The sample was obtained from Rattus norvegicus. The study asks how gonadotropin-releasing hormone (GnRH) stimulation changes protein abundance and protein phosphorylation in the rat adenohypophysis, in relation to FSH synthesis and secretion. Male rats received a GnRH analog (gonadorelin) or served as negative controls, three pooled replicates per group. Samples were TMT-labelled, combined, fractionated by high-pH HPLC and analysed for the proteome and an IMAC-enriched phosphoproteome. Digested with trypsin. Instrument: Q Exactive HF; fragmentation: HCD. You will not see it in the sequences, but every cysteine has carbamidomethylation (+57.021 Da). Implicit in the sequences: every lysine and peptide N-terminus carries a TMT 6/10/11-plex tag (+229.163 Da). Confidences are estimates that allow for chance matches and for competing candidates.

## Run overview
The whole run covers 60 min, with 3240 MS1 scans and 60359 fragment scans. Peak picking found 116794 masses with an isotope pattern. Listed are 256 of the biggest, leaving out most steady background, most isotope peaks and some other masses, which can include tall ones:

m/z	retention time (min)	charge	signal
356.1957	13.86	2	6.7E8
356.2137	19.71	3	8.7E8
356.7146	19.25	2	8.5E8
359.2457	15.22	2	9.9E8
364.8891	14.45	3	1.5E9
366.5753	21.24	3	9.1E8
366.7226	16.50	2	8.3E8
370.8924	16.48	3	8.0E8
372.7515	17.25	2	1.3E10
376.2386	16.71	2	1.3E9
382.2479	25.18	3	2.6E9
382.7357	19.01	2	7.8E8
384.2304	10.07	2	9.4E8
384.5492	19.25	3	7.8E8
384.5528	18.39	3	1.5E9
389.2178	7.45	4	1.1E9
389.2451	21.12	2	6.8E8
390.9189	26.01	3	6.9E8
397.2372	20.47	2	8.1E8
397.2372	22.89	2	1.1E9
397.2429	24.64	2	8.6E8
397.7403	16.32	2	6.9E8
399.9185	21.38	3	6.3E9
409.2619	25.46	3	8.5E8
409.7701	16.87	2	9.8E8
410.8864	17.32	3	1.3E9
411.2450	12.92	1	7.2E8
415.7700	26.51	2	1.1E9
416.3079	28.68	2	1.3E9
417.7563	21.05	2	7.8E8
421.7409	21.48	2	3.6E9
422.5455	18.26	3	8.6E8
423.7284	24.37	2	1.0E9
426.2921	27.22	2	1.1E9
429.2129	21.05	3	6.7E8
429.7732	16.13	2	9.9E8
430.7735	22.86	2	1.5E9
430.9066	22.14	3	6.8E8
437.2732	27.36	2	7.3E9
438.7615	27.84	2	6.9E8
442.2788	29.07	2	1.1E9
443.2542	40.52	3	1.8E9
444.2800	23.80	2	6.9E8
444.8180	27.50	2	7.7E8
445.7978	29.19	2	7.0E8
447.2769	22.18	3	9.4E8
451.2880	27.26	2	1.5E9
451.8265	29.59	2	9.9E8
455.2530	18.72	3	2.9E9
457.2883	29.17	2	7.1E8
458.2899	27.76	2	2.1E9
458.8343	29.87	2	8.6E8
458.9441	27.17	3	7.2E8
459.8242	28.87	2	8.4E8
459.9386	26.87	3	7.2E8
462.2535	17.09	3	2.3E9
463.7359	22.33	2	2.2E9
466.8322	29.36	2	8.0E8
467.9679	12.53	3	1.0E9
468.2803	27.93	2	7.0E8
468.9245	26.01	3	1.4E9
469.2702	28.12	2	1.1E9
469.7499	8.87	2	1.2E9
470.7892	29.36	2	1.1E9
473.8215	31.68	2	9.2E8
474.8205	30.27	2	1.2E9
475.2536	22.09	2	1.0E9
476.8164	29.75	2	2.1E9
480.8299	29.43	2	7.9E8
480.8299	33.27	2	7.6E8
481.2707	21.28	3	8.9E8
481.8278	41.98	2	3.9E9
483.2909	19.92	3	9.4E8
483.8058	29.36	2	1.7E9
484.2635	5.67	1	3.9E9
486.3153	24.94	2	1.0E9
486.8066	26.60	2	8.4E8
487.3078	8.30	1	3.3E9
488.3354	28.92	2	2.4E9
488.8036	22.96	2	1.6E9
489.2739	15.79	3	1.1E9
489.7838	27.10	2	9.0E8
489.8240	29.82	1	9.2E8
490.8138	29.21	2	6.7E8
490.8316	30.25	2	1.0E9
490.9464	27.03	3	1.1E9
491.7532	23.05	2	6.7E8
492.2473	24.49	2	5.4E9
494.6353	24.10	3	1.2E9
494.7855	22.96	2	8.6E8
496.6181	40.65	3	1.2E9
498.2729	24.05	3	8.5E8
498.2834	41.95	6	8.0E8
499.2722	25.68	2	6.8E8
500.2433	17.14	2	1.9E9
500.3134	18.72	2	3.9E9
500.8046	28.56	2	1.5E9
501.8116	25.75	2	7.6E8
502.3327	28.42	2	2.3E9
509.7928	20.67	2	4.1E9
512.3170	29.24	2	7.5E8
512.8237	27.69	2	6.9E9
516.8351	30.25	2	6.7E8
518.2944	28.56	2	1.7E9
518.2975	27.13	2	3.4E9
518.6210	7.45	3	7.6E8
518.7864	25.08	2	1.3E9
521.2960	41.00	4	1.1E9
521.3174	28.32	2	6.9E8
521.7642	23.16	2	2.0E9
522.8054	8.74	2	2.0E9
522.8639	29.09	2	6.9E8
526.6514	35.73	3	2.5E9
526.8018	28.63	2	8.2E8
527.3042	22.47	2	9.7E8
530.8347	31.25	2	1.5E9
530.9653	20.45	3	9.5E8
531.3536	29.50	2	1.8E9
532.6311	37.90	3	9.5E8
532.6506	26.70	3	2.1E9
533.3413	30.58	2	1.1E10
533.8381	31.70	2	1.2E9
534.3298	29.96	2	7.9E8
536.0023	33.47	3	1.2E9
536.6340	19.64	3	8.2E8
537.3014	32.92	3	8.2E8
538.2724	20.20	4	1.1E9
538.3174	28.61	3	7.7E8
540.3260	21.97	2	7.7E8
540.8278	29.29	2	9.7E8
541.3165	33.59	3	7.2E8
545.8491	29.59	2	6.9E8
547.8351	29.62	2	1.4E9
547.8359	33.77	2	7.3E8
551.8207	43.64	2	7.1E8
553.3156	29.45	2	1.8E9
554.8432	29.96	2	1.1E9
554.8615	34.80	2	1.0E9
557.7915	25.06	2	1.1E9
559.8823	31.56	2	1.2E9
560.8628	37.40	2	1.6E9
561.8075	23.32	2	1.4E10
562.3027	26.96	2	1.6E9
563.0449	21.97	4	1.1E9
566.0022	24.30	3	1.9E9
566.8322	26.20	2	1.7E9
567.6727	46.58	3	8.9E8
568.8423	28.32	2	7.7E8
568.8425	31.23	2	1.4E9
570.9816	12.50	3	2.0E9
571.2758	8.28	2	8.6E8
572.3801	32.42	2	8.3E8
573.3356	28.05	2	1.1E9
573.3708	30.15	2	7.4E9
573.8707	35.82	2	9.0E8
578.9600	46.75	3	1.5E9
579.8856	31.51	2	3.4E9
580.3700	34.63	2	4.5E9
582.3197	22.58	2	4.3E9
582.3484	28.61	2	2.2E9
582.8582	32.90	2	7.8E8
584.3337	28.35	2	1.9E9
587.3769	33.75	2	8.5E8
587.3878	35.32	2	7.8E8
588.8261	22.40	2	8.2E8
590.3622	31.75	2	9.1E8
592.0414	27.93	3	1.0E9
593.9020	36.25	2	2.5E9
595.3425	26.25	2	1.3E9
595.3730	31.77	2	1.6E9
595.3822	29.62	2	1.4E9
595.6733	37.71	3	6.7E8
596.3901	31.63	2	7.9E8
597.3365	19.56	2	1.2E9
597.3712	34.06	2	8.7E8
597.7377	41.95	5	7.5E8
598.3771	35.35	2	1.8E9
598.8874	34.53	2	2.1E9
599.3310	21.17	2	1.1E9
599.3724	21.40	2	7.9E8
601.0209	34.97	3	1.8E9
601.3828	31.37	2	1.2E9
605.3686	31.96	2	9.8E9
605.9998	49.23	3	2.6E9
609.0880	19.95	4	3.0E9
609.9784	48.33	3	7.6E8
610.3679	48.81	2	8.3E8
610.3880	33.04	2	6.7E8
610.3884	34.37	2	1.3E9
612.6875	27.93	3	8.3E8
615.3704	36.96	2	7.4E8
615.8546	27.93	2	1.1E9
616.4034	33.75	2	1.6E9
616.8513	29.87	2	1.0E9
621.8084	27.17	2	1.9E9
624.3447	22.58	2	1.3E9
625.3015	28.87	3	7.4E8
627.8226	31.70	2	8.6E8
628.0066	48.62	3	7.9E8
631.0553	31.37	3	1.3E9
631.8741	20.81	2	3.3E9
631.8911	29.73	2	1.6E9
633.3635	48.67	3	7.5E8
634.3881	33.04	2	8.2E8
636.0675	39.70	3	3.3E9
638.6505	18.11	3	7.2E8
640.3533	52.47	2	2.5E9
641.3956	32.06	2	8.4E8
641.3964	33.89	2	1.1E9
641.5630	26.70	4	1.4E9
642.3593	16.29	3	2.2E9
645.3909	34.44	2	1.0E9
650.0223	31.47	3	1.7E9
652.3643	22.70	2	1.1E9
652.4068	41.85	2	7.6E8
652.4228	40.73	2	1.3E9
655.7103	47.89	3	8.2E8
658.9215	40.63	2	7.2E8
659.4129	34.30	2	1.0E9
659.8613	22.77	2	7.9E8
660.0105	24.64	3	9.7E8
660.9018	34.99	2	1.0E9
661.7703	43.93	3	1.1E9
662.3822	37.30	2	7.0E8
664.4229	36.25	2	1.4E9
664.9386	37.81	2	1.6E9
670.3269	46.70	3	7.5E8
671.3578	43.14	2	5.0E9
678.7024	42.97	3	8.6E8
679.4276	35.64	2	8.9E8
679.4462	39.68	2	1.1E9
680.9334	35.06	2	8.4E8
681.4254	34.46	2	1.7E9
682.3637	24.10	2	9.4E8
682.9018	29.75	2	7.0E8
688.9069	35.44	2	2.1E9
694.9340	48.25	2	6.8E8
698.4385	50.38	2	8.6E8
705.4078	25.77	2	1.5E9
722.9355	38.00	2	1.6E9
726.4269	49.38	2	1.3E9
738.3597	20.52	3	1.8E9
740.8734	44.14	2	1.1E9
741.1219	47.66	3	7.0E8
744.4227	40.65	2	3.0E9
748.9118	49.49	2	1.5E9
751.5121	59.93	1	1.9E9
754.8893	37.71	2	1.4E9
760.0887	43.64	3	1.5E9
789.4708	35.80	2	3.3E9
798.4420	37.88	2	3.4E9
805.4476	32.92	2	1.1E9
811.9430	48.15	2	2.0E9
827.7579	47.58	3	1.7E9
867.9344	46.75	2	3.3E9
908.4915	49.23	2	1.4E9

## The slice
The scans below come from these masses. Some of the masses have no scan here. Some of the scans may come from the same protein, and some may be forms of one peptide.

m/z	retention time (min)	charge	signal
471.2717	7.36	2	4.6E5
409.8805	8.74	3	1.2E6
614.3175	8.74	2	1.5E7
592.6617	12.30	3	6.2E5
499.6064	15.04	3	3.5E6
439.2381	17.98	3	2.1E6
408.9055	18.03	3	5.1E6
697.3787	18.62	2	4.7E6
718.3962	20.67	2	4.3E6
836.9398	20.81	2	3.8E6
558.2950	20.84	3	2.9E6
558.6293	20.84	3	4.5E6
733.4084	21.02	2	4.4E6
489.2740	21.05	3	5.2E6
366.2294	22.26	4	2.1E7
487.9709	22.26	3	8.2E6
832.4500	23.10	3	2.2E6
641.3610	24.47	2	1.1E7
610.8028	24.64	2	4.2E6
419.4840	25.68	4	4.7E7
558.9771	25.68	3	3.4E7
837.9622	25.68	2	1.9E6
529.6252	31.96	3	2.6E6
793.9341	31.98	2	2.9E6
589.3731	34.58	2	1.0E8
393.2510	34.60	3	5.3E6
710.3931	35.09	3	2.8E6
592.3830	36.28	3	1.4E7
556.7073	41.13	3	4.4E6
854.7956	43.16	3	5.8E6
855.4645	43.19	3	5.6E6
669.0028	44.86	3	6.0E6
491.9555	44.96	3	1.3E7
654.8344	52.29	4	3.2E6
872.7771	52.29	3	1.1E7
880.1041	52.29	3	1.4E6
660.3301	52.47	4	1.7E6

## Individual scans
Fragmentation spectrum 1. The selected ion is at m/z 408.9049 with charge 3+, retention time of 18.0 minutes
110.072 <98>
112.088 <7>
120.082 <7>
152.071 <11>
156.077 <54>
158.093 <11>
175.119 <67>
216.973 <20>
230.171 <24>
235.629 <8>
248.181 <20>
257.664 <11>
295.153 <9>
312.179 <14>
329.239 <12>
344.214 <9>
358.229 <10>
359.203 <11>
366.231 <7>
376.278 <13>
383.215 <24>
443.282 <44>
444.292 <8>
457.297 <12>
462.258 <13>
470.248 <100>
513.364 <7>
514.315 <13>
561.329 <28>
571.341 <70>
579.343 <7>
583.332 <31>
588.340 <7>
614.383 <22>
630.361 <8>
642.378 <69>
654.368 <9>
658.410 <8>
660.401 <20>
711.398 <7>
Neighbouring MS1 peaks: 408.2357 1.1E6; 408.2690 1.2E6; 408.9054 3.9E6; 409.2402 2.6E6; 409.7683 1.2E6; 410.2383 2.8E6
Possible identities:
- VNAGALSAHR | almost certain
Identified fragments:
110.072 → immonium H
112.088 → immonium R-NH3
158.093 → y1-NH3
175.119 → y1
230.171 → whole tag
235.629 → y4 2+
295.153 → y2-NH3
312.179 → y2
329.239 → b1
383.215 → y3
443.282 → b2
470.248 → y4
514.315 → b3
571.341 → b4
583.332 → y5
614.383 → a5
642.378 → b5
654.368 → y6
711.398 → y7

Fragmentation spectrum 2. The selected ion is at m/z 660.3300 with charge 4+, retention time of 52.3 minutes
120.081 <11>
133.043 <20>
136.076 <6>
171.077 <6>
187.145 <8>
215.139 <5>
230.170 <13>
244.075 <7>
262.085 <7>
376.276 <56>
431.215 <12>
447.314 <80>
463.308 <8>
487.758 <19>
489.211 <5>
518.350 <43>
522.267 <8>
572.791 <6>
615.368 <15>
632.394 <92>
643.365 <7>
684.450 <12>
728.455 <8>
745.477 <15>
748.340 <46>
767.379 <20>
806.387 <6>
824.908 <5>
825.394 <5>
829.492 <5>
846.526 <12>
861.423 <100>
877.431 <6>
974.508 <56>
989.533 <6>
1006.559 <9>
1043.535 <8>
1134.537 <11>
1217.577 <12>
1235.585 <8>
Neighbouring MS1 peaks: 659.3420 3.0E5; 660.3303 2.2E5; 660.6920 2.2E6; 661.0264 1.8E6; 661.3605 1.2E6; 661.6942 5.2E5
Possible identities:
- QAFDDAIAELDTLNEDSYK with a sodium ion in place of a proton (+21.982 Da) (unlocalised) | about even
Identified fragments:
120.081 → immonium F
136.076 → immonium Y
230.170 → whole tag
376.276 → y1
806.387 → b5
824.908 → y12 2+
877.431 → b6
1043.535 → b8-H2O

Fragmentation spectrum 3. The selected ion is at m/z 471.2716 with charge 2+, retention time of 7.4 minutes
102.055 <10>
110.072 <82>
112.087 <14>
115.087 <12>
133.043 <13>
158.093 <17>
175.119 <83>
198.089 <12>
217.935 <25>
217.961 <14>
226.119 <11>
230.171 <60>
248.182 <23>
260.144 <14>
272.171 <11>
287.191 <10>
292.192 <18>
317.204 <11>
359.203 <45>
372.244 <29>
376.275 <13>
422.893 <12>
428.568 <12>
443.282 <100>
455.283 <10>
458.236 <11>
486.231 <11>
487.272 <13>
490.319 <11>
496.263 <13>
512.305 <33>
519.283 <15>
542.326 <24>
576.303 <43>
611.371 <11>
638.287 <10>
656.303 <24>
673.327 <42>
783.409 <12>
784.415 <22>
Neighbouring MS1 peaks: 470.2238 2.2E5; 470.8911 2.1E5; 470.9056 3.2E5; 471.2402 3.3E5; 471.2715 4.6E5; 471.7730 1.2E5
Possible identities: not identified

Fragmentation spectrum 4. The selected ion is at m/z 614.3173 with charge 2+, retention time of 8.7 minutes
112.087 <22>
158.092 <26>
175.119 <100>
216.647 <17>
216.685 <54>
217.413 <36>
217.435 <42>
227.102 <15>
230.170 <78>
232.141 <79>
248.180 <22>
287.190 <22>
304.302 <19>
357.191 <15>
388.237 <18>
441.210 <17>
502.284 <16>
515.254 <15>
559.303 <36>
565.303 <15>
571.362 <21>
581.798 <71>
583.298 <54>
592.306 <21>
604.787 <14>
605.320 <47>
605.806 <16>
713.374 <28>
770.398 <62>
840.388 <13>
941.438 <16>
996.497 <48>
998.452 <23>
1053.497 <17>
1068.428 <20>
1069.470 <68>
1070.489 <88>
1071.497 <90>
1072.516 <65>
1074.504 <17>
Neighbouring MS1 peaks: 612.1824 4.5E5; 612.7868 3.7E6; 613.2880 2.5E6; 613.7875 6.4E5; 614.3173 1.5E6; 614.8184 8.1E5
Possible identities:
- GTGGGPGGPEGR | almost certain
Identified fragments:
112.087 → immonium R-NH3
158.092 → y1-NH3
175.119 → y1
230.170 → whole tag
232.141 → y2
287.190 → b1
388.237 → b2
441.210 → y4-NH3
502.284 → b4
515.254 → y5
559.303 → b5
605.320 → p-H2O 2+
605.806 → p-NH3 2+
713.374 → b7
770.398 → b8
840.388 → y10
941.438 → y11
996.497 → b10
1053.497 → b11

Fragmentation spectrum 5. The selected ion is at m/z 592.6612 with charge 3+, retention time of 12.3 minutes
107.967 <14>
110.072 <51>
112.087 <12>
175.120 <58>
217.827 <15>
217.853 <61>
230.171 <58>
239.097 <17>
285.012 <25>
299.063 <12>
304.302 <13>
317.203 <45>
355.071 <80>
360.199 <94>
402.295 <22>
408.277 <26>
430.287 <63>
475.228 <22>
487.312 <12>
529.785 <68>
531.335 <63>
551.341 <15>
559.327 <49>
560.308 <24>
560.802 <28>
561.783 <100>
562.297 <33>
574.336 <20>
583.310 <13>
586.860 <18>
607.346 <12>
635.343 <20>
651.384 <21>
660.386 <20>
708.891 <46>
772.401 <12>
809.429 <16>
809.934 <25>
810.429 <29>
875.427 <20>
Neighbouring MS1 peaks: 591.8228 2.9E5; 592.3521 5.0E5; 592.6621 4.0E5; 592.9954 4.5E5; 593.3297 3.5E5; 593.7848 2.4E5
Possible identities:
- KVEASQAEN[Deamidated]GQR | almost certain
Identified fragments:
112.087 → immonium R-NH3
175.120 → y1
230.171 → whole tag
360.199 → y3
408.277 → b3 2+
475.228 → y4
487.312 → b5 2+
551.341 → b6 2+
586.860 → b7 2+
651.384 → b8 2+
708.891 → b9 2+

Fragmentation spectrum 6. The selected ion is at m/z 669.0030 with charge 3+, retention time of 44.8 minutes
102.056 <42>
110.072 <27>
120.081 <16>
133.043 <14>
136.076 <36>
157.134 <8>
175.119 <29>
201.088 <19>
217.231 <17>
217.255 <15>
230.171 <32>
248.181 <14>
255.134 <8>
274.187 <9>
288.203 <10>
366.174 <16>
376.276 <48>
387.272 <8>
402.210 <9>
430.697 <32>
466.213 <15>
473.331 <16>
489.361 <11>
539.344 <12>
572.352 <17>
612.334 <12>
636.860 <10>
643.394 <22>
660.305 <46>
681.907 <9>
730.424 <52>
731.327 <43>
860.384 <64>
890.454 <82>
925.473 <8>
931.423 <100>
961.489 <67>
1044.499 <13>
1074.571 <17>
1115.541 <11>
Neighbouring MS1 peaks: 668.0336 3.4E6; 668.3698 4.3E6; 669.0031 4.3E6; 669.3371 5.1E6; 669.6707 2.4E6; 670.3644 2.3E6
Possible identities:
- GDEEAEALACSANALVR | almost certain
Identified fragments:
102.056 → immonium E
133.043 → immonium C(cam)
175.119 → y1
201.088 → int. EA
230.171 → whole tag
274.187 → y2
387.272 → y3
572.352 → y5
643.394 → y6
660.305 → b4
730.424 → y7
860.384 → b6
890.454 → y8
931.423 → b7
961.489 → y9
1044.499 → b8
1074.571 → y10
1115.541 → b9

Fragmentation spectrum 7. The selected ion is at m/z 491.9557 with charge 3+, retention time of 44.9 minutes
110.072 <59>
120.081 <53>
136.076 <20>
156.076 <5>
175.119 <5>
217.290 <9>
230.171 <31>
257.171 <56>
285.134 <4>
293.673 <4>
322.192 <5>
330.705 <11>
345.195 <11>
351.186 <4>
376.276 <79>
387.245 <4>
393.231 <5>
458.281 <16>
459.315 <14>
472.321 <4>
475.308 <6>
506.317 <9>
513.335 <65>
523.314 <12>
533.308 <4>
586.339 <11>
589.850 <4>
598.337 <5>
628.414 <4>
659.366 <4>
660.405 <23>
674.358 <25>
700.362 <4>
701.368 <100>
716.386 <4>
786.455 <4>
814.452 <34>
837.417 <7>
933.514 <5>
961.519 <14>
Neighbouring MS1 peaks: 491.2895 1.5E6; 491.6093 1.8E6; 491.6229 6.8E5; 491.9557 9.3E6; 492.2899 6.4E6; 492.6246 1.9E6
Possible identities:
- DLQDLFHK | almost certain
Identified fragments:
110.072 → immonium H
120.081 → immonium F
230.171 → whole tag
257.171 → y2 2+
285.134 → int. FH
322.192 → y3-NH3 2+
330.705 → y3 2+
345.195 → b1
376.276 → y1
387.245 → y4 2+
458.281 → b2
513.335 → y2
586.339 → b3
660.405 → y3
701.368 → b4
786.455 → a5
814.452 → b5
961.519 → b6

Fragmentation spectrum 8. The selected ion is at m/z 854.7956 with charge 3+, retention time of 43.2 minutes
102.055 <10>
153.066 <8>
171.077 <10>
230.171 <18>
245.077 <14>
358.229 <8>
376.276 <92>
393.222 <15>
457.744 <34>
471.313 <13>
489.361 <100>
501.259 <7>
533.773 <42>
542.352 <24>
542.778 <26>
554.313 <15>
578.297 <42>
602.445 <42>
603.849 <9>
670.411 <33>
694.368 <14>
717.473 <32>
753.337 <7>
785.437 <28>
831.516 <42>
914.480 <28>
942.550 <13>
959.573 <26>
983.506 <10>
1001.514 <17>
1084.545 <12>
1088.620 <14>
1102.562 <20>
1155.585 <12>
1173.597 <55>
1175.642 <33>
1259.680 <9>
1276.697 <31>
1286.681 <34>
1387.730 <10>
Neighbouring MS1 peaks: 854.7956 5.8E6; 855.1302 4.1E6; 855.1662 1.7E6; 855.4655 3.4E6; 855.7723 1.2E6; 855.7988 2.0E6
Possible identities:
- QLAQDESTAITSEQNDILK | almost certain
Identified fragments:
102.055 → immonium E
230.171 → whole tag
245.077 → int. DE
358.229 → b1
376.276 → y1
471.313 → b2
489.361 → y2
542.352 → b3
602.445 → y3
670.411 → b4
717.473 → y4
785.437 → b5
831.516 → y5
914.480 → b6
942.550 → y6-NH3
959.573 → y6
983.506 → b7-H2O
1001.514 → b7
1084.545 → b8-H2O
1088.620 → y7
1102.562 → b8
1155.585 → b9-H2O
1173.597 → b9
1175.642 → y8
1259.680 → y9-NH3
1276.697 → y9
1286.681 → b10
1387.730 → b11

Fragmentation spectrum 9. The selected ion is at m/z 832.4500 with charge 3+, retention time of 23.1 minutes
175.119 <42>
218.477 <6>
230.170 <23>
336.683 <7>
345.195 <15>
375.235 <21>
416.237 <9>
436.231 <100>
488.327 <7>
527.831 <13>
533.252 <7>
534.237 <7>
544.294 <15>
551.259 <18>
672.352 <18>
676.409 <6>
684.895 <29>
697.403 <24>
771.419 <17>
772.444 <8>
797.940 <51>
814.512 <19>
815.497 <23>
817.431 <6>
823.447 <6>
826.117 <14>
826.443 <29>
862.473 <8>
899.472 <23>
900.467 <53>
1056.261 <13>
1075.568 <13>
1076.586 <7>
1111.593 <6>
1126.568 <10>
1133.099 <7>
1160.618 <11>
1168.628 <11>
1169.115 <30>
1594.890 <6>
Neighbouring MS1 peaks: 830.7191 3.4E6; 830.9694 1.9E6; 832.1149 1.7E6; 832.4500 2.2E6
Possible identities:
- DAQQVEPEGQEKPSPAAVR via the M+1 peak | almost certain
Identified fragments:
175.119 → y1
230.170 → whole tag
345.195 → b1
416.237 → b2
527.831 → y8 2+
544.294 → b3
672.352 → b4
684.895 → y11 2+
697.403 → y7
771.419 → b5
797.940 → y13 2+
826.117 → p-H2O 3+
826.443 → p-NH3 3+
862.473 → y14 2+
899.472 → b12 2+
900.467 → b6
1075.568 → b16 2+
1126.568 → b8
1160.618 → b18 2+
1594.890 → y13

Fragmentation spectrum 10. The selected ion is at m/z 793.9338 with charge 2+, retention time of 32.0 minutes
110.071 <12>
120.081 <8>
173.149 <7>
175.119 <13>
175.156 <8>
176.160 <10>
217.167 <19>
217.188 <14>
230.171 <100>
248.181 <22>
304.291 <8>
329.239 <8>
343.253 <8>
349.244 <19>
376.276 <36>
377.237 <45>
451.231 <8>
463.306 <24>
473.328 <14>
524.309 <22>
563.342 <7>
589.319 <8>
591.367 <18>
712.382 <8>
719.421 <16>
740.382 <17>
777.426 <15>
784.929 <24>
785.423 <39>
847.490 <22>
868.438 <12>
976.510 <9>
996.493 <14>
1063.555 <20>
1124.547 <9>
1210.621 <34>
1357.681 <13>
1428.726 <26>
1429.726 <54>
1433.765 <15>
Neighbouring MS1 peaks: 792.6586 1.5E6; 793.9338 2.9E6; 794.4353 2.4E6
Possible identities:
- FFSEQQQSK | almost certain
Identified fragments:
120.081 → immonium F
230.171 → whole tag
349.244 → a1
376.276 → y1
377.237 → b1
463.306 → y2
524.309 → b2
591.367 → y3
712.382 → a4
719.421 → y4
740.382 → b4
784.929 → p-H2O 2+
785.423 → p-NH3 2+
847.490 → y5
868.438 → b5
976.510 → y6
996.493 → b6
1063.555 → y7
1124.547 → b7
1210.621 → y8

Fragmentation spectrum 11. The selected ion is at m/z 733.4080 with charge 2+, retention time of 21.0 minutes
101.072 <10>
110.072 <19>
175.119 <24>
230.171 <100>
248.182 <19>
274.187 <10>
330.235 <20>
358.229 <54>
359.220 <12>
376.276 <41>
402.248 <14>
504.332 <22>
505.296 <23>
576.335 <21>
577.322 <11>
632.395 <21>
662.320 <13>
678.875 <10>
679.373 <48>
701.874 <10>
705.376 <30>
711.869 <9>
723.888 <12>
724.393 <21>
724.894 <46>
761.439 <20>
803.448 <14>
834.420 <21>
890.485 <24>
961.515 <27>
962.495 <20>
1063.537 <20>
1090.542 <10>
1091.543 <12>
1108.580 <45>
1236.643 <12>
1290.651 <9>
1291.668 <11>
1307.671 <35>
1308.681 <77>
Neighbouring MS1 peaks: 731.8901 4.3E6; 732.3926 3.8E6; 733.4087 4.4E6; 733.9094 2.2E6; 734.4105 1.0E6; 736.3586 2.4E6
Possible identities:
- QFAEEQQK | almost certain
Identified fragments:
101.072 → immonium Q
230.171 → whole tag
330.235 → a1
358.229 → b1
376.276 → y1
504.332 → y2
505.296 → b2
576.335 → b3
632.395 → y3
705.376 → b4
724.393 → p-H2O 2+
724.894 → p-NH3 2+
761.439 → y4
834.420 → b5
890.485 → y5
961.515 → y6
962.495 → b6
1090.542 → b7
1091.543 → y7-NH3
1108.580 → y7

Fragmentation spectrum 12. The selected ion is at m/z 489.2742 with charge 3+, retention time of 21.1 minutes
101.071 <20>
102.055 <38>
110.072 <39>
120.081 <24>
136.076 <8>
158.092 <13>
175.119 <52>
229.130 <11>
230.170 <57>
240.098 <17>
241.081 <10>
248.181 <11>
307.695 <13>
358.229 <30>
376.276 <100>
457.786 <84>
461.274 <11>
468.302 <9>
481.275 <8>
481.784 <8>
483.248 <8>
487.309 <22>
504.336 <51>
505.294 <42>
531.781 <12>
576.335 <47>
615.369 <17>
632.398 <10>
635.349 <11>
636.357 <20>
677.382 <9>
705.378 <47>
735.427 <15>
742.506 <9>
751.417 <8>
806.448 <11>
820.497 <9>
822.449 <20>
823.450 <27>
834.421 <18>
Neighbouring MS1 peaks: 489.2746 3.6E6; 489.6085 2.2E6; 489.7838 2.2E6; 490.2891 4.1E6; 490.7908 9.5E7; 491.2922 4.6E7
Same neutral mass as scan 11, in a different charge state and at about the same time. The peaks in common include that scan's b1, b2, b3, b4, b5, y1, y2 and y3.
Possible identities:
- QFAEEQQK | almost certain
Identified fragments:
101.071 → immonium Q
102.055 → immonium E
120.081 → immonium F
230.170 → whole tag
358.229 → b1
376.276 → y1
487.309 → y2-NH3
504.336 → y2
505.294 → b2
576.335 → b3
615.369 → y3-NH3
632.398 → y3
677.382 → a4
705.378 → b4
834.421 → b5

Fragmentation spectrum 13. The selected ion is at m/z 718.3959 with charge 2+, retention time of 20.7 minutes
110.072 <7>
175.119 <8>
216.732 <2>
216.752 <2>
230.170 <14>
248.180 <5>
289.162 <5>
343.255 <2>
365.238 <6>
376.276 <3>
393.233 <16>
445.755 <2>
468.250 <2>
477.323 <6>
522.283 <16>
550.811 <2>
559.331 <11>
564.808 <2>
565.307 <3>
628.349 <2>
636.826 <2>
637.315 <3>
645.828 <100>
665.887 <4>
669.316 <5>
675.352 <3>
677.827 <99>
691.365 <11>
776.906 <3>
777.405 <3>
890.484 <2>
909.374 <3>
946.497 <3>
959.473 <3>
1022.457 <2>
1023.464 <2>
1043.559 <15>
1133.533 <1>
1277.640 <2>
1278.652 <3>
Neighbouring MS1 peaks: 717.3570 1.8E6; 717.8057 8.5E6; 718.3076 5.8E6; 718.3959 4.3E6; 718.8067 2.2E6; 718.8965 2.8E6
Possible identities:
- YPPEQDTK | almost certain
Identified fragments:
230.170 → whole tag
365.238 → a1
376.276 → y1
393.233 → b1
477.323 → y2
522.283 → y7 2+
946.497 → y6
959.473 → b6
1043.559 → y7

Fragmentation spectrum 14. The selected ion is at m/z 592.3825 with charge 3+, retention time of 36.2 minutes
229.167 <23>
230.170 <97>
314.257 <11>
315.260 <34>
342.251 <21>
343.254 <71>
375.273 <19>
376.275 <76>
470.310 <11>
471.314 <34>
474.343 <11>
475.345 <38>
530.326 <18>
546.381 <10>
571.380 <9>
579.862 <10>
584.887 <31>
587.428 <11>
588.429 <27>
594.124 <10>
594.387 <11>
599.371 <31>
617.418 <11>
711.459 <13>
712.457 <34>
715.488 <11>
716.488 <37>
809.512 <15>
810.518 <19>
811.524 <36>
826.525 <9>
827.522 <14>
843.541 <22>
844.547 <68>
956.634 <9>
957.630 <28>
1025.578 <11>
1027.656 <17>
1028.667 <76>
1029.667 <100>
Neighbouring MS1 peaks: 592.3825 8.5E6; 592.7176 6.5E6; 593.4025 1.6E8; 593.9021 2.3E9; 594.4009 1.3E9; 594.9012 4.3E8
Possible identities:
- KIETEVAGLK | almost certain
Identified fragments:
230.170 → whole tag
376.275 → y1
530.326 → b5 2+
546.381 → y3
579.862 → b6 2+
587.428 → b1
617.418 → y4
716.488 → y5
827.522 → y6-H2O

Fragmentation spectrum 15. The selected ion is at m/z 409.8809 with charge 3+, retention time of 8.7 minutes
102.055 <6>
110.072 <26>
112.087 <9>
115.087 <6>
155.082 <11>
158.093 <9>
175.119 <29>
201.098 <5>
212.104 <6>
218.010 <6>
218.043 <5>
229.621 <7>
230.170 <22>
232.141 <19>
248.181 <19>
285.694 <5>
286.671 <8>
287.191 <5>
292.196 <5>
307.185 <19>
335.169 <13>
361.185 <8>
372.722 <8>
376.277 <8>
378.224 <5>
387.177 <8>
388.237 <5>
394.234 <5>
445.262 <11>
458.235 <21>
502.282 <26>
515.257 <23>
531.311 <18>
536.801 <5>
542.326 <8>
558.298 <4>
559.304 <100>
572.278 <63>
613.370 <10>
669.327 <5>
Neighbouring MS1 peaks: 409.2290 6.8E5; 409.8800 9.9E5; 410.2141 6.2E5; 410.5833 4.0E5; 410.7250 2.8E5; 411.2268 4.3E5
Same neutral mass as scan 4, in a different charge state and at about the same time. The peaks in common include that scan's b1, b2, b4, b5, y1, y2 and y5.
Possible identities:
- GTGGGPGGPEGR | almost certain
Identified fragments:
102.055 → immonium E
112.087 → immonium R-NH3
155.082 → int. GP
158.093 → y1-NH3
175.119 → y1
212.104 → int. GGP
229.621 → y4 2+
230.170 → whole tag
232.141 → y2
287.191 → b1
335.169 → y7 2+
361.185 → y3
388.237 → b2
445.262 → b3
458.235 → y4
502.282 → b4
515.257 → y5
531.311 → a5
559.304 → b5
572.278 → y6
669.327 → y7

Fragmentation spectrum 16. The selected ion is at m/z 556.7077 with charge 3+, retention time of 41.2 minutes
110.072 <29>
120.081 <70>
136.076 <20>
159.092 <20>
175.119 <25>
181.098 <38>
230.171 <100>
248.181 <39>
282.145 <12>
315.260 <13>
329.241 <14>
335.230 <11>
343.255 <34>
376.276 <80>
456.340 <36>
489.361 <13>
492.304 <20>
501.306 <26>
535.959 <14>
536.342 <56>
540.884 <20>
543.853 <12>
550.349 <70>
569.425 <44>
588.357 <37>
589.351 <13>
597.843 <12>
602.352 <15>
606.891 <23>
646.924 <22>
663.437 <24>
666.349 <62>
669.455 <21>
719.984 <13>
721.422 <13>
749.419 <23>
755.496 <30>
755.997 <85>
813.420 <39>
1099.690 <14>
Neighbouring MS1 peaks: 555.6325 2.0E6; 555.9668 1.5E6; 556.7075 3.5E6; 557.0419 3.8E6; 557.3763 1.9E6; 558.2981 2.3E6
Possible identities:
- LLLPGKPDK | almost certain
Identified fragments:
230.171 → whole tag
315.260 → a1
343.255 → b1
376.276 → y1
456.340 → b2
540.884 → b6 2+
550.349 → y6 2+
569.425 → b3
588.357 → y3
606.891 → y7 2+
646.924 → b8 2+
663.437 → y8 2+
1099.690 → y6

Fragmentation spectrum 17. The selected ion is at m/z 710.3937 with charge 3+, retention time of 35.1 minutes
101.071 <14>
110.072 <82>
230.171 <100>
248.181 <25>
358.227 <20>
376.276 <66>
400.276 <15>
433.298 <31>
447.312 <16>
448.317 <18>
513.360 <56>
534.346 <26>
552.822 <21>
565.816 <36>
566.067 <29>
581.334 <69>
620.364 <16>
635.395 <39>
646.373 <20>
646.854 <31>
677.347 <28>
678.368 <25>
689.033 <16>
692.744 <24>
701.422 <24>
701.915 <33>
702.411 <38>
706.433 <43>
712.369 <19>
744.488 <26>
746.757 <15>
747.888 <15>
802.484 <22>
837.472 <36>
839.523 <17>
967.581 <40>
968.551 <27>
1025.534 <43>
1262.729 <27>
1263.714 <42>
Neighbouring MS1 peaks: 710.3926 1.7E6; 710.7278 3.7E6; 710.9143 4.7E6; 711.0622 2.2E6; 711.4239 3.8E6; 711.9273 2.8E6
Possible identities:
- GLIPAGTQHGMMATTGK | almost certain
Identified fragments:
101.071 → immonium Q
110.072 → immonium H
230.171 → whole tag
376.276 → y1
400.276 → b2
433.298 → y2
513.360 → b3
534.346 → y3
552.822 → b9 2+
581.334 → b10 2+
635.395 → y4
646.854 → b11 2+
706.433 → y5
712.369 → b12 2+
747.888 → b13 2+
837.472 → y6
839.523 → b7
967.581 → b8
1025.534 → y8

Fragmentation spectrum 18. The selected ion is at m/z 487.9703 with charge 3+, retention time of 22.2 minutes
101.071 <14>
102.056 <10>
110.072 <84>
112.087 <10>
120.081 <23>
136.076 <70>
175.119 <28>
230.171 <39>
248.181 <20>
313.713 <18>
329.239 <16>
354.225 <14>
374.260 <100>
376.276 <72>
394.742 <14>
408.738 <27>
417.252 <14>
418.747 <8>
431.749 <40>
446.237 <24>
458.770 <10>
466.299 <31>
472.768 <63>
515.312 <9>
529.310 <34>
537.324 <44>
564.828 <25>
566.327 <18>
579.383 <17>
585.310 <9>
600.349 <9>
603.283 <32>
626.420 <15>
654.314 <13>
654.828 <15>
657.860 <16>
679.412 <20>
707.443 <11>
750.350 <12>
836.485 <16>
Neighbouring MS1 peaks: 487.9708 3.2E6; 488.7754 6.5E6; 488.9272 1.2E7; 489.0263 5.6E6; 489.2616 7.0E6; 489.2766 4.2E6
Possible identities:
- VHLQEHLK | almost certain
Identified fragments:
101.071 → immonium Q
102.056 → immonium E
110.072 → immonium H
230.171 → whole tag
313.713 → y3 2+
329.239 → b1
354.225 → b4 2+
376.276 → y1
418.747 → b5 2+
466.299 → b2
579.383 → b3
626.420 → y3
707.443 → b4
836.485 → b5

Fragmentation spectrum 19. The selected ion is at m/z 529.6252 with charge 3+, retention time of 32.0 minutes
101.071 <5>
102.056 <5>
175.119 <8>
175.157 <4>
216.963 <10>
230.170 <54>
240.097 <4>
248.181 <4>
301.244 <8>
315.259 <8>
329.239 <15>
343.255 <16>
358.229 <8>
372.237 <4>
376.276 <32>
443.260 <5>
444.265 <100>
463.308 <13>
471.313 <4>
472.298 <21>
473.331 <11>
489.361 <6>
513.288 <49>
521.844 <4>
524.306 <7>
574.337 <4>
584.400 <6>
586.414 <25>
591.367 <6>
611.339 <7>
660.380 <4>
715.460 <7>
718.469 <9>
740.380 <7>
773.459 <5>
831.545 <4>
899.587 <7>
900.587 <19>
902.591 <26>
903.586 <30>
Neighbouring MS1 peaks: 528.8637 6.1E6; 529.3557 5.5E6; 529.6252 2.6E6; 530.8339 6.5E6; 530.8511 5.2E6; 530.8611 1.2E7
Same neutral mass as scan 10, in a different charge state and at about the same time. Recurring here: that scan's b2, b4, y1, y2 and y3.
Possible identities:
- FFSEQQQSK | highly likely
Identified fragments:
101.071 → immonium Q
102.056 → immonium E
230.170 → whole tag
376.276 → y1
463.308 → y2
524.306 → b2
574.337 → y3-NH3
591.367 → y3
611.339 → b3
740.380 → b4

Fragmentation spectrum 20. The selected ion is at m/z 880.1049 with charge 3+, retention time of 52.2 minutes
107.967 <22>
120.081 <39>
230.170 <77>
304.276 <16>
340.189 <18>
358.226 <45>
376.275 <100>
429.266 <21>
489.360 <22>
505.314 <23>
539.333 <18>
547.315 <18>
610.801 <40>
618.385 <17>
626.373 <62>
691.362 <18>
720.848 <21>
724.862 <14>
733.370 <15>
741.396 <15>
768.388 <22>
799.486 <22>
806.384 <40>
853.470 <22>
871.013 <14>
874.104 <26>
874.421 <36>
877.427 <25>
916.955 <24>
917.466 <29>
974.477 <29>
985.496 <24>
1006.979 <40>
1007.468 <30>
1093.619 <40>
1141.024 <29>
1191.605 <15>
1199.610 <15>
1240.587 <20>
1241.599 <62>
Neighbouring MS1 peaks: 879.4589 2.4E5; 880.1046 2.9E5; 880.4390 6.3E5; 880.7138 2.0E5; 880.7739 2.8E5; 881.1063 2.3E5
Possible identities:
- QAFDDAIAELDTLNEDSYK and a sodium ion in place of a proton (+21.982 Da), position not fixed by the fragments | highly likely
Identified fragments:
120.081 → immonium F
230.170 → whole tag
358.226 → b1
376.275 → y1
429.266 → b2
539.333 → y2
626.373 → y3
691.362 → b4
724.862 → y10 2+
741.396 → y4
806.384 → b5
874.104 → p-H2O 3+
874.421 → p-NH3 3+
877.427 → b6
916.955 → y14 2+
974.477 → y15 2+
1141.024 → y18 2+

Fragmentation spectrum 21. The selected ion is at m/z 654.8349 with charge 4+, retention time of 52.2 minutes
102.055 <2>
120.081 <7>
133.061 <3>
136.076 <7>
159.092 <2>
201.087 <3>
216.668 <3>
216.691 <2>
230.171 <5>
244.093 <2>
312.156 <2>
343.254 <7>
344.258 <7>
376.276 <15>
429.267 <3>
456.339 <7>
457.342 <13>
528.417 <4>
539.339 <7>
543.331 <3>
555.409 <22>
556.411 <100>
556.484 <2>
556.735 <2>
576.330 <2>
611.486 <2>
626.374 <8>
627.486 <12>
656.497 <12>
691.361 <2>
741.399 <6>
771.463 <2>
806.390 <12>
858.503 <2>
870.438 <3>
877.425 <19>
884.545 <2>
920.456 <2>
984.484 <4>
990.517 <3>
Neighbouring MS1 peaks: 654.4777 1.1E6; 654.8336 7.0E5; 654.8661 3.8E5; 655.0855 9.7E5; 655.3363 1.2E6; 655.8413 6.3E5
Compared with scan 20, this peptide measures about 21.98 Da lighter. The peaks in common include scan 20's b2, b4, b5, b6, y1, y2, y3 and y4.
Possible identities:
- QAFDDAIAELDTLNEDSYK | almost certain
Identified fragments:
102.055 → immonium E
120.081 → immonium F
136.076 → immonium Y
230.171 → whole tag
376.276 → y1
429.267 → b2
539.339 → y2
576.330 → b3
626.374 → y3
691.361 → b4
741.399 → y4
806.390 → b5
870.438 → y5
877.425 → b6
984.484 → y6
990.517 → b7

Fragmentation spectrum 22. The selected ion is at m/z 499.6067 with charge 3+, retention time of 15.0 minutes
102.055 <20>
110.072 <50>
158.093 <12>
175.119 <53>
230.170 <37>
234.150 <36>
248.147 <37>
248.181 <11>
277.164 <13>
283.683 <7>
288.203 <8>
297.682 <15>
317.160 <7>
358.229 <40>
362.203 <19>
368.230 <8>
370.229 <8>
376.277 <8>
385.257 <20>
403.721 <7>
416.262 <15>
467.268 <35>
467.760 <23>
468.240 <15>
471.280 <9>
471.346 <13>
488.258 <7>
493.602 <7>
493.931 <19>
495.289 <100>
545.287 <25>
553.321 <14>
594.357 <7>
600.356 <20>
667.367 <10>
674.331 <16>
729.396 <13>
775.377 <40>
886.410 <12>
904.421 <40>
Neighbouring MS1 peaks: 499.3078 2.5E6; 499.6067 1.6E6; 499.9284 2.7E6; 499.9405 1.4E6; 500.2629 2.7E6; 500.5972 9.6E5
Possible identities:
- QLEETNHQLR | almost certain
Identified fragments:
102.055 → immonium E
110.072 → immonium H
158.093 → y1-NH3
175.119 → y1
230.170 → whole tag
277.164 → y4 2+
288.203 → y2
358.229 → b1
416.262 → y3
493.602 → p-H2O 3+
493.931 → p-NH3 3+
553.321 → y4
600.356 → b3
667.367 → y5
729.396 → b4
Looks chimeric with: QHVETECPLR, 3+, precursor 499.93. Ions: y3 385.257, b2 495.289, y4 545.287, b3 594.357, y5 674.331, y6 775.377, y7 904.421

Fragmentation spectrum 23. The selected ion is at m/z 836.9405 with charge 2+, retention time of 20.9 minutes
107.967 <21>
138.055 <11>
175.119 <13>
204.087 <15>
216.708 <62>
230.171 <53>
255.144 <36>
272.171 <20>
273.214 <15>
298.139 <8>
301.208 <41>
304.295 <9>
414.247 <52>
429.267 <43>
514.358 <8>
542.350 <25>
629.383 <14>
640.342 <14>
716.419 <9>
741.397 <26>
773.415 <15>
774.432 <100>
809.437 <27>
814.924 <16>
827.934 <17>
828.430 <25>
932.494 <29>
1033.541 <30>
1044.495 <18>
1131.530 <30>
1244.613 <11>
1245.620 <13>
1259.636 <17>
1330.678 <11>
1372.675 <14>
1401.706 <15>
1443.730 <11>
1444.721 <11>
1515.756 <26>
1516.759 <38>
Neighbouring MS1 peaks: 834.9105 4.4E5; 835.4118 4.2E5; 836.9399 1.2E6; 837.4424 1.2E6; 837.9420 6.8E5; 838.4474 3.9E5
Possible identities:
- AQLSSSETPEAAPR | almost certain
Identified fragments:
175.119 → y1
230.171 → whole tag
255.144 → y2-NH3
272.171 → y2
273.214 → a1
298.139 → int. PEA
301.208 → b1
414.247 → y4
429.267 → b2
514.358 → a3
542.350 → b3
629.383 → b4
640.342 → y6
716.419 → b5
741.397 → y7
827.934 → p-H2O 2+
828.430 → p-NH3 2+
932.494 → b7
1033.541 → b8
1044.495 → y10
1131.530 → y11
1244.613 → y12
1245.620 → y12 13C
1259.636 → b10
1330.678 → b11
1372.675 → y13
1401.706 → b12

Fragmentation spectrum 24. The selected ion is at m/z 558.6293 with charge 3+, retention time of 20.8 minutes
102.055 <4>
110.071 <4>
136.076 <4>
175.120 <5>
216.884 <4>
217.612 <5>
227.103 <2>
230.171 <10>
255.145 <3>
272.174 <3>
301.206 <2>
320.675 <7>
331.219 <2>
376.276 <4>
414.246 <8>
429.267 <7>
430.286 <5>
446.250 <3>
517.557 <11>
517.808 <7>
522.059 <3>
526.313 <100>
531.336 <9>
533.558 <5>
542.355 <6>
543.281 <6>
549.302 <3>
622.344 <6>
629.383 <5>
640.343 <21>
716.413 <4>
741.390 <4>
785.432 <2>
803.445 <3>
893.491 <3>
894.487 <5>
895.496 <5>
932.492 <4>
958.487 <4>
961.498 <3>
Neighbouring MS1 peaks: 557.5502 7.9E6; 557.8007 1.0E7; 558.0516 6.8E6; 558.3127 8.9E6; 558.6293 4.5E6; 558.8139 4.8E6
Possible identities:
- AQLSSSETPEAAPR via the M+1 peak | almost certain
Identified fragments:
102.055 → immonium E
175.120 → y1
230.171 → whole tag
255.145 → y2-NH3
272.174 → y2
301.206 → b1
320.675 → y6 2+
414.246 → y4
429.267 → b2
542.355 → b3
543.281 → y5
629.383 → b4
640.343 → y6
716.413 → b5
741.390 → y7
785.432 → b6-H2O
803.445 → b6
932.492 → b7

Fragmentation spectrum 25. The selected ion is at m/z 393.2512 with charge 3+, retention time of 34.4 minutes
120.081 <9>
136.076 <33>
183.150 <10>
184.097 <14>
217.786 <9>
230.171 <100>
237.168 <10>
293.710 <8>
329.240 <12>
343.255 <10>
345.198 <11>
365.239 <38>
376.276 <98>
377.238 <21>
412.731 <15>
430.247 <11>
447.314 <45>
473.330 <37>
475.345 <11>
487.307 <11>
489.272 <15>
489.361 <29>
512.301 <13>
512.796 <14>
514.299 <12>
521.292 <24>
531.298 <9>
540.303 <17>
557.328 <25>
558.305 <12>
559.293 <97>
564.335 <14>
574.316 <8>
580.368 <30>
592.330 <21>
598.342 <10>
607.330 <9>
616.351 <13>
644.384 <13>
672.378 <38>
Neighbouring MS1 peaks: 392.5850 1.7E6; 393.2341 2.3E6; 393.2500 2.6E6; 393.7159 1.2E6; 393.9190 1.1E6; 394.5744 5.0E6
Possible identities:
- FSGAPLK | almost certain
Identified fragments:
120.081 → immonium F
230.171 → whole tag
293.710 → y3 2+
376.276 → y1
377.238 → b1
489.361 → y2
521.292 → b3
564.335 → a4
574.316 → b4-H2O
592.330 → b4

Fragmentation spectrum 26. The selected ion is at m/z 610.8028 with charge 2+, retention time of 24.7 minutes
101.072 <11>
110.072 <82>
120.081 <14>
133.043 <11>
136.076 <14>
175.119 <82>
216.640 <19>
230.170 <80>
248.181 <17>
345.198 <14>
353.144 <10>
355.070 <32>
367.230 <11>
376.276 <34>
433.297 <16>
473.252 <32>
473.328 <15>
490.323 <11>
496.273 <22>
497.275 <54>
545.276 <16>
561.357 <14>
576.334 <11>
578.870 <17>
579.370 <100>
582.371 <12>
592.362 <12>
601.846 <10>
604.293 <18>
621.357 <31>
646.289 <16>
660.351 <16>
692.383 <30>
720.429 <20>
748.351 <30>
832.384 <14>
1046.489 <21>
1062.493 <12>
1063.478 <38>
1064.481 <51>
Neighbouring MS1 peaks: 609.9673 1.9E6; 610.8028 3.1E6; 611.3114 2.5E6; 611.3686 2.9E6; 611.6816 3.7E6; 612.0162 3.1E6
Possible identities:
- QDMPMVDR | highly likely
Identified fragments:
101.072 → immonium Q
175.119 → y1
230.170 → whole tag
473.252 → b2
604.293 → b3
748.351 → y6
832.384 → b5
1046.489 → b7

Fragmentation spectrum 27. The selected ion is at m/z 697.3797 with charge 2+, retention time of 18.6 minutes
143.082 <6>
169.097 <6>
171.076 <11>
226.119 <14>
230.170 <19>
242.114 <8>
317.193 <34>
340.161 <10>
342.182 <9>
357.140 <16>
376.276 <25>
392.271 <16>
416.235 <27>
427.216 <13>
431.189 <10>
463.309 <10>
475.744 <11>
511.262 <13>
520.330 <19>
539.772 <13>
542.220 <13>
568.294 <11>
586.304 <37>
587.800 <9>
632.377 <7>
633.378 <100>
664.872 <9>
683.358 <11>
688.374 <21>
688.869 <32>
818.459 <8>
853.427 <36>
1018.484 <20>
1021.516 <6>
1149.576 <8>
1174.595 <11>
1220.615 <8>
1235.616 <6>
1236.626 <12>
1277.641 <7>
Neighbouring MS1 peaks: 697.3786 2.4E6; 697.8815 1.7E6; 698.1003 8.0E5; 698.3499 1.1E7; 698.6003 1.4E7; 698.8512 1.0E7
Possible identities:
- SRDEWDK | about even
Identified fragments:
230.170 → whole tag
376.276 → y1
688.374 → p-H2O 2+
688.869 → p-NH3 2+
1018.484 → b6

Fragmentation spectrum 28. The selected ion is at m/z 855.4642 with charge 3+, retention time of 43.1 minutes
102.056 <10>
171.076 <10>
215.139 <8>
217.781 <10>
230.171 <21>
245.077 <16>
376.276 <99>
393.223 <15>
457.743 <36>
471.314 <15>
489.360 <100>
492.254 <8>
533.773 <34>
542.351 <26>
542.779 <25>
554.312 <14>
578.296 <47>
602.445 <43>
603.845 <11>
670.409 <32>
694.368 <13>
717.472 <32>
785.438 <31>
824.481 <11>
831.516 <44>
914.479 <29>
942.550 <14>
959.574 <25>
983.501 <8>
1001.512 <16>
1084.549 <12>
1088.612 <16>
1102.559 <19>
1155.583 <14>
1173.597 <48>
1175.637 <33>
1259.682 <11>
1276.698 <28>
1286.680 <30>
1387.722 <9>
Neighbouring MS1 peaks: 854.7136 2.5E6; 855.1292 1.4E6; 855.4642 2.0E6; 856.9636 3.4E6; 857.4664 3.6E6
Possible identities:
- QLAQDESTAITSEQNDILK via the M+2 peak | almost certain
Identified fragments:
102.056 → immonium E
215.139 → int. IT
230.171 → whole tag
245.077 → int. DE
376.276 → y1
471.314 → b2
489.360 → y2
542.351 → b3
602.445 → y3
670.409 → b4
717.472 → y4
785.438 → b5
831.516 → y5
914.479 → b6
942.550 → y6-NH3
959.574 → y6
983.501 → b7-H2O
1001.512 → b7
1084.549 → b8-H2O
1088.612 → y7
1102.559 → b8
1155.583 → b9-H2O
1173.597 → b9
1276.698 → y9
1286.680 → b10
1387.722 → b11

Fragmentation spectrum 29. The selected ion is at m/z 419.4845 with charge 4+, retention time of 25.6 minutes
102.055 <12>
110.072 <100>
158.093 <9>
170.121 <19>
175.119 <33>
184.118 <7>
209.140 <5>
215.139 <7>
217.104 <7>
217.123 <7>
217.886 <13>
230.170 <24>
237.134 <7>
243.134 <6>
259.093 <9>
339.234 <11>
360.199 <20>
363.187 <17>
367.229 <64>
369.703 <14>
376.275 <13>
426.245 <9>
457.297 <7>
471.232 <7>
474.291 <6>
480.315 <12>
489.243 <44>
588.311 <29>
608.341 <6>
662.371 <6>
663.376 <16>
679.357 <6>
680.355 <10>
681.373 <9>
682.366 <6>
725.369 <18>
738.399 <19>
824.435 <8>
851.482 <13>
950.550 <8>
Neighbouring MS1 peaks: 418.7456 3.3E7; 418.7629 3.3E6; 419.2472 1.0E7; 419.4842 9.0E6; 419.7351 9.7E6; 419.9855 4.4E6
Possible identities:
- HLEEIVHVEQGR | almost certain
Identified fragments:
102.055 → immonium E
110.072 → immonium H
158.093 → y1-NH3
175.119 → y1
184.118 → b1 2+
209.140 → int. VH-CO
215.139 → int. LE-CO
230.170 → whole tag
237.134 → int. VH
243.134 → int. LE
259.093 → int. EE
339.234 → a1
360.199 → y3
363.187 → y6 2+
367.229 → b1
369.703 → b4 2+
426.245 → b5 2+
471.232 → y4-H2O
480.315 → b2
489.243 → y4
588.311 → y5
725.369 → y6
738.399 → b4
824.435 → y7
851.482 → b5
950.550 → b6

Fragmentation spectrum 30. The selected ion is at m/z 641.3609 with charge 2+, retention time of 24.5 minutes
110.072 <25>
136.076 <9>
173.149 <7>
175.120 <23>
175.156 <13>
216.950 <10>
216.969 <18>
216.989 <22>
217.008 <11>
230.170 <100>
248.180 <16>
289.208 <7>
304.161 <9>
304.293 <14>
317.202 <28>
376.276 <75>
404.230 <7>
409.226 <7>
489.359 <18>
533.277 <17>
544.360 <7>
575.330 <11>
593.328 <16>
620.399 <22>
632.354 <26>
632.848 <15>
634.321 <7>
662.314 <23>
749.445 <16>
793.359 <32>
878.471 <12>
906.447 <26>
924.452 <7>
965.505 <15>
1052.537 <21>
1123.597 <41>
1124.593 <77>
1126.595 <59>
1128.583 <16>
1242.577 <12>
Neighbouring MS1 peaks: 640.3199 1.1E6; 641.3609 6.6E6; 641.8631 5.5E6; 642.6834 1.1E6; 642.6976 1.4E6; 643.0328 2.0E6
Possible identities:
- SSEEMIK | almost certain
Identified fragments:
230.170 → whole tag
289.208 → a1
317.202 → b1
376.276 → y1
404.230 → b2
489.359 → y2
533.277 → b3
620.399 → y3
632.354 → p-H2O 2+
632.848 → p-NH3 2+
634.321 → a4
662.314 → b4
749.445 → y4
793.359 → b5
878.471 → y5
906.447 → b6
965.505 → y6

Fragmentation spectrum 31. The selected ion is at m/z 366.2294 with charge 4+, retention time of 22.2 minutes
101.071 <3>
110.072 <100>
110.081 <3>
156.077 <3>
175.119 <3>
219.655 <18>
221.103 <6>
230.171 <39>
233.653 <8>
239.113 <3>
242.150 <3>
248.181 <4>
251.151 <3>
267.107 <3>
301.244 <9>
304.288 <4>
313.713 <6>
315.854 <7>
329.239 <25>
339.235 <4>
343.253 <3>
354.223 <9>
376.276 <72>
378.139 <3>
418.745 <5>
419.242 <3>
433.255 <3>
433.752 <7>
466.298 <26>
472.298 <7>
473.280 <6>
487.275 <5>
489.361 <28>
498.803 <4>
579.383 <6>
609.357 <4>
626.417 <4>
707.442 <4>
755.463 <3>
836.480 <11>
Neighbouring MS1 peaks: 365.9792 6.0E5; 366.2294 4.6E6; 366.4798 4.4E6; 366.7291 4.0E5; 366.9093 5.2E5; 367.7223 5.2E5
The same neutral mass as scan 18, at another charge and at about the same time. Recurring here: that scan's b3, b4, b4 2+, b5, b5 2+, y1, y3 and y3 2+.
Possible identities:
- VHLQEHLK | almost certain
Identified fragments:
101.071 → immonium Q
110.072 → immonium H
230.171 → whole tag
233.653 → b2 2+
239.113 → int. EH-CO
242.150 → int. LQ
251.151 → int. HL
267.107 → int. EH
301.244 → a1
313.713 → y3 2+
329.239 → b1
354.223 → b4 2+
376.276 → y1
418.745 → b5 2+
433.255 → y5-H2O 2+
433.752 → y5-NH3 2+
466.298 → b2
487.275 → b6 2+
489.361 → y2
498.803 → y6 2+
579.383 → b3
626.417 → y3
707.442 → b4
755.463 → y4
836.480 → b5

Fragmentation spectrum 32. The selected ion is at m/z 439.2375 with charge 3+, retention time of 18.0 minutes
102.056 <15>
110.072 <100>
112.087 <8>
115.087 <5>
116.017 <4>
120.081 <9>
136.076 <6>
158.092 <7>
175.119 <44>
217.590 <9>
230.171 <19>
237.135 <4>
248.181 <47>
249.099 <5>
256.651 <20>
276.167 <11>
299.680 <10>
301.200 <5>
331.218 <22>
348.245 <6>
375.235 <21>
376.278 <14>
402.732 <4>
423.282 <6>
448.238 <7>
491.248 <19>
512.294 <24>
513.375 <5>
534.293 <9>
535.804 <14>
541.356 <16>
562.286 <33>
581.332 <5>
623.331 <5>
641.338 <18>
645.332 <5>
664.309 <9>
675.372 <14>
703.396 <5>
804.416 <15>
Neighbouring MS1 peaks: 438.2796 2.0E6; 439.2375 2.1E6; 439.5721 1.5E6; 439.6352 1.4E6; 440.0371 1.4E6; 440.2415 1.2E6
Possible identities:
- TCALEHVTR | almost certain
Identified fragments:
102.056 → immonium E
110.072 → immonium H
112.087 → immonium R-NH3
158.092 → y1-NH3
175.119 → y1
230.171 → whole tag
237.135 → int. HV
256.651 → y4 2+
276.167 → y2
331.218 → b1
375.235 → y3
491.248 → b2
512.294 → y4
534.293 → a3
562.286 → b3
623.331 → y5-H2O
641.338 → y5
675.372 → b4
804.416 → b5

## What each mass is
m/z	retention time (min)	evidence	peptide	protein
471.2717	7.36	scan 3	not assigned	-
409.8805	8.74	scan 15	GTGGGPGGPEGR	Slc12a9
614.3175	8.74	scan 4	GTGGGPGGPEGR	Slc12a9
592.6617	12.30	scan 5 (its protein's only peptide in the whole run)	KVEASQAEN[Deamidated]GQR	Ttc17 (rests on one peptide)
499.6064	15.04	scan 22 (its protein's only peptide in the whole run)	QLEETNHQLR	Pibf1 (rests on one peptide)
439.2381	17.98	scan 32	TCALEHVTR	Plekho2
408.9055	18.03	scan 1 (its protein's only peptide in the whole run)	VNAGALSAHR	Actr6 (rests on one peptide)
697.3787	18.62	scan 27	SRDEWDK (uncertain)	Ampd2, if the peptide is right
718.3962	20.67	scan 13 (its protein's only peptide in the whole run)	YPPEQDTK	Slc50a1 (rests on one peptide)
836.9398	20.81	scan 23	AQLSSSETPEAAPR	Plekho2
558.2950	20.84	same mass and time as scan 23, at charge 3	AQLSSSETPEAAPR	Plekho2
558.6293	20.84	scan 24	AQLSSSETPEAAPR via the M+1 peak	Plekho2
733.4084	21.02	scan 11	QFAEEQQK	Synrg
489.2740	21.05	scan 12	QFAEEQQK	Synrg
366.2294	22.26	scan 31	VHLQEHLK	Mtx3
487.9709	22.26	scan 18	VHLQEHLK	Mtx3
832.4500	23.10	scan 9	DAQQVEPEGQEKPSPAAVR via the M+1 peak	Prrc2c
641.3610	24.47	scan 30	SSEEMIK	Synrg
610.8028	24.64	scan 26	QDMPMVDR	Synrg
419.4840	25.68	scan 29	HLEEIVHVEQGR	Ampd2
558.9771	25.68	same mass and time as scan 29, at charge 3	HLEEIVHVEQGR	Ampd2
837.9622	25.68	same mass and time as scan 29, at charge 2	HLEEIVHVEQGR	Ampd2
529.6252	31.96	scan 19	FFSEQQQSK	Prrc2c
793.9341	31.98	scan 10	FFSEQQQSK	Prrc2c
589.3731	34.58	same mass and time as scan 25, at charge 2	FSGAPLK	Mtx3
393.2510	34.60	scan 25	FSGAPLK	Mtx3
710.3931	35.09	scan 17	GLIPAGTQHGMMATTGK	Prrc2c
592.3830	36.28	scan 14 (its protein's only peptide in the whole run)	KIETEVAGLK	Mcur1 (rests on one peptide)
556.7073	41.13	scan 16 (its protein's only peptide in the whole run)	LLLPGKPDK	Arhgef10l (rests on one peptide)
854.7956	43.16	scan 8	QLAQDESTAITSEQNDILK	Prrc2c
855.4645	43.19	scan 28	QLAQDESTAITSEQNDILK via the M+2 peak	Prrc2c
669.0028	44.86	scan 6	GDEEAEALACSANALVR	Slc12a9
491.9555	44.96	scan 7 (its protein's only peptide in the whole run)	DLQDLFHK	Efcab14 (rests on one peptide)
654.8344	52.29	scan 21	QAFDDAIAELDTLNEDSYK	Ywhah
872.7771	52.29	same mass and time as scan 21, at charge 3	QAFDDAIAELDTLNEDSYK	Ywhah
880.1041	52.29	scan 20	QAFDDAIAELDTLNEDSYK plus a sodium ion in place of a proton (+21.982 Da), site not determined	Ywhah
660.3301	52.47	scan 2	QAFDDAIAELDTLNEDSYK and a sodium ion in place of a proton (+21.982 Da), position not fixed by the fragments (only a guess)	Ywhah, if the peptide is right

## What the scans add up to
- Scans 4, 6 and 15: 2 peptides of Solute carrier family 12 member 9 (Slc12a9, Q66HR0). These scans cover residues 825-841 and 847-858 of its 914 residues.
- Scans 8, 9, 10, 17, 19 and 28: 4 peptides of Proline-rich coiled-coil 2C (Prrc2c, A0ABK0LXS5). These scans cover residues 196-214, 2094-2112, 2607-2623 and 2794-2802 of its 2864 residues.
- Scans 11, 12, 26 and 30: 3 peptides of Synergin gamma (Synrg, Q9JKC9). These scans cover residues 115-122, 1006-1013 and 1065-1071 of its 1329 residues.
- Scans 18, 25 and 31: 2 peptides of Metaxin (Mtx3, A0ABK0LPS2). These scans cover residues 32-38 and 217-224 of its 311 residues.
- Scans 23, 24 and 32: 2 peptides of Pleckstrin homology domain containing O2 (Plekho2, D3Z9K4). These scans cover residues 134-142 and 288-301 of its 494 residues.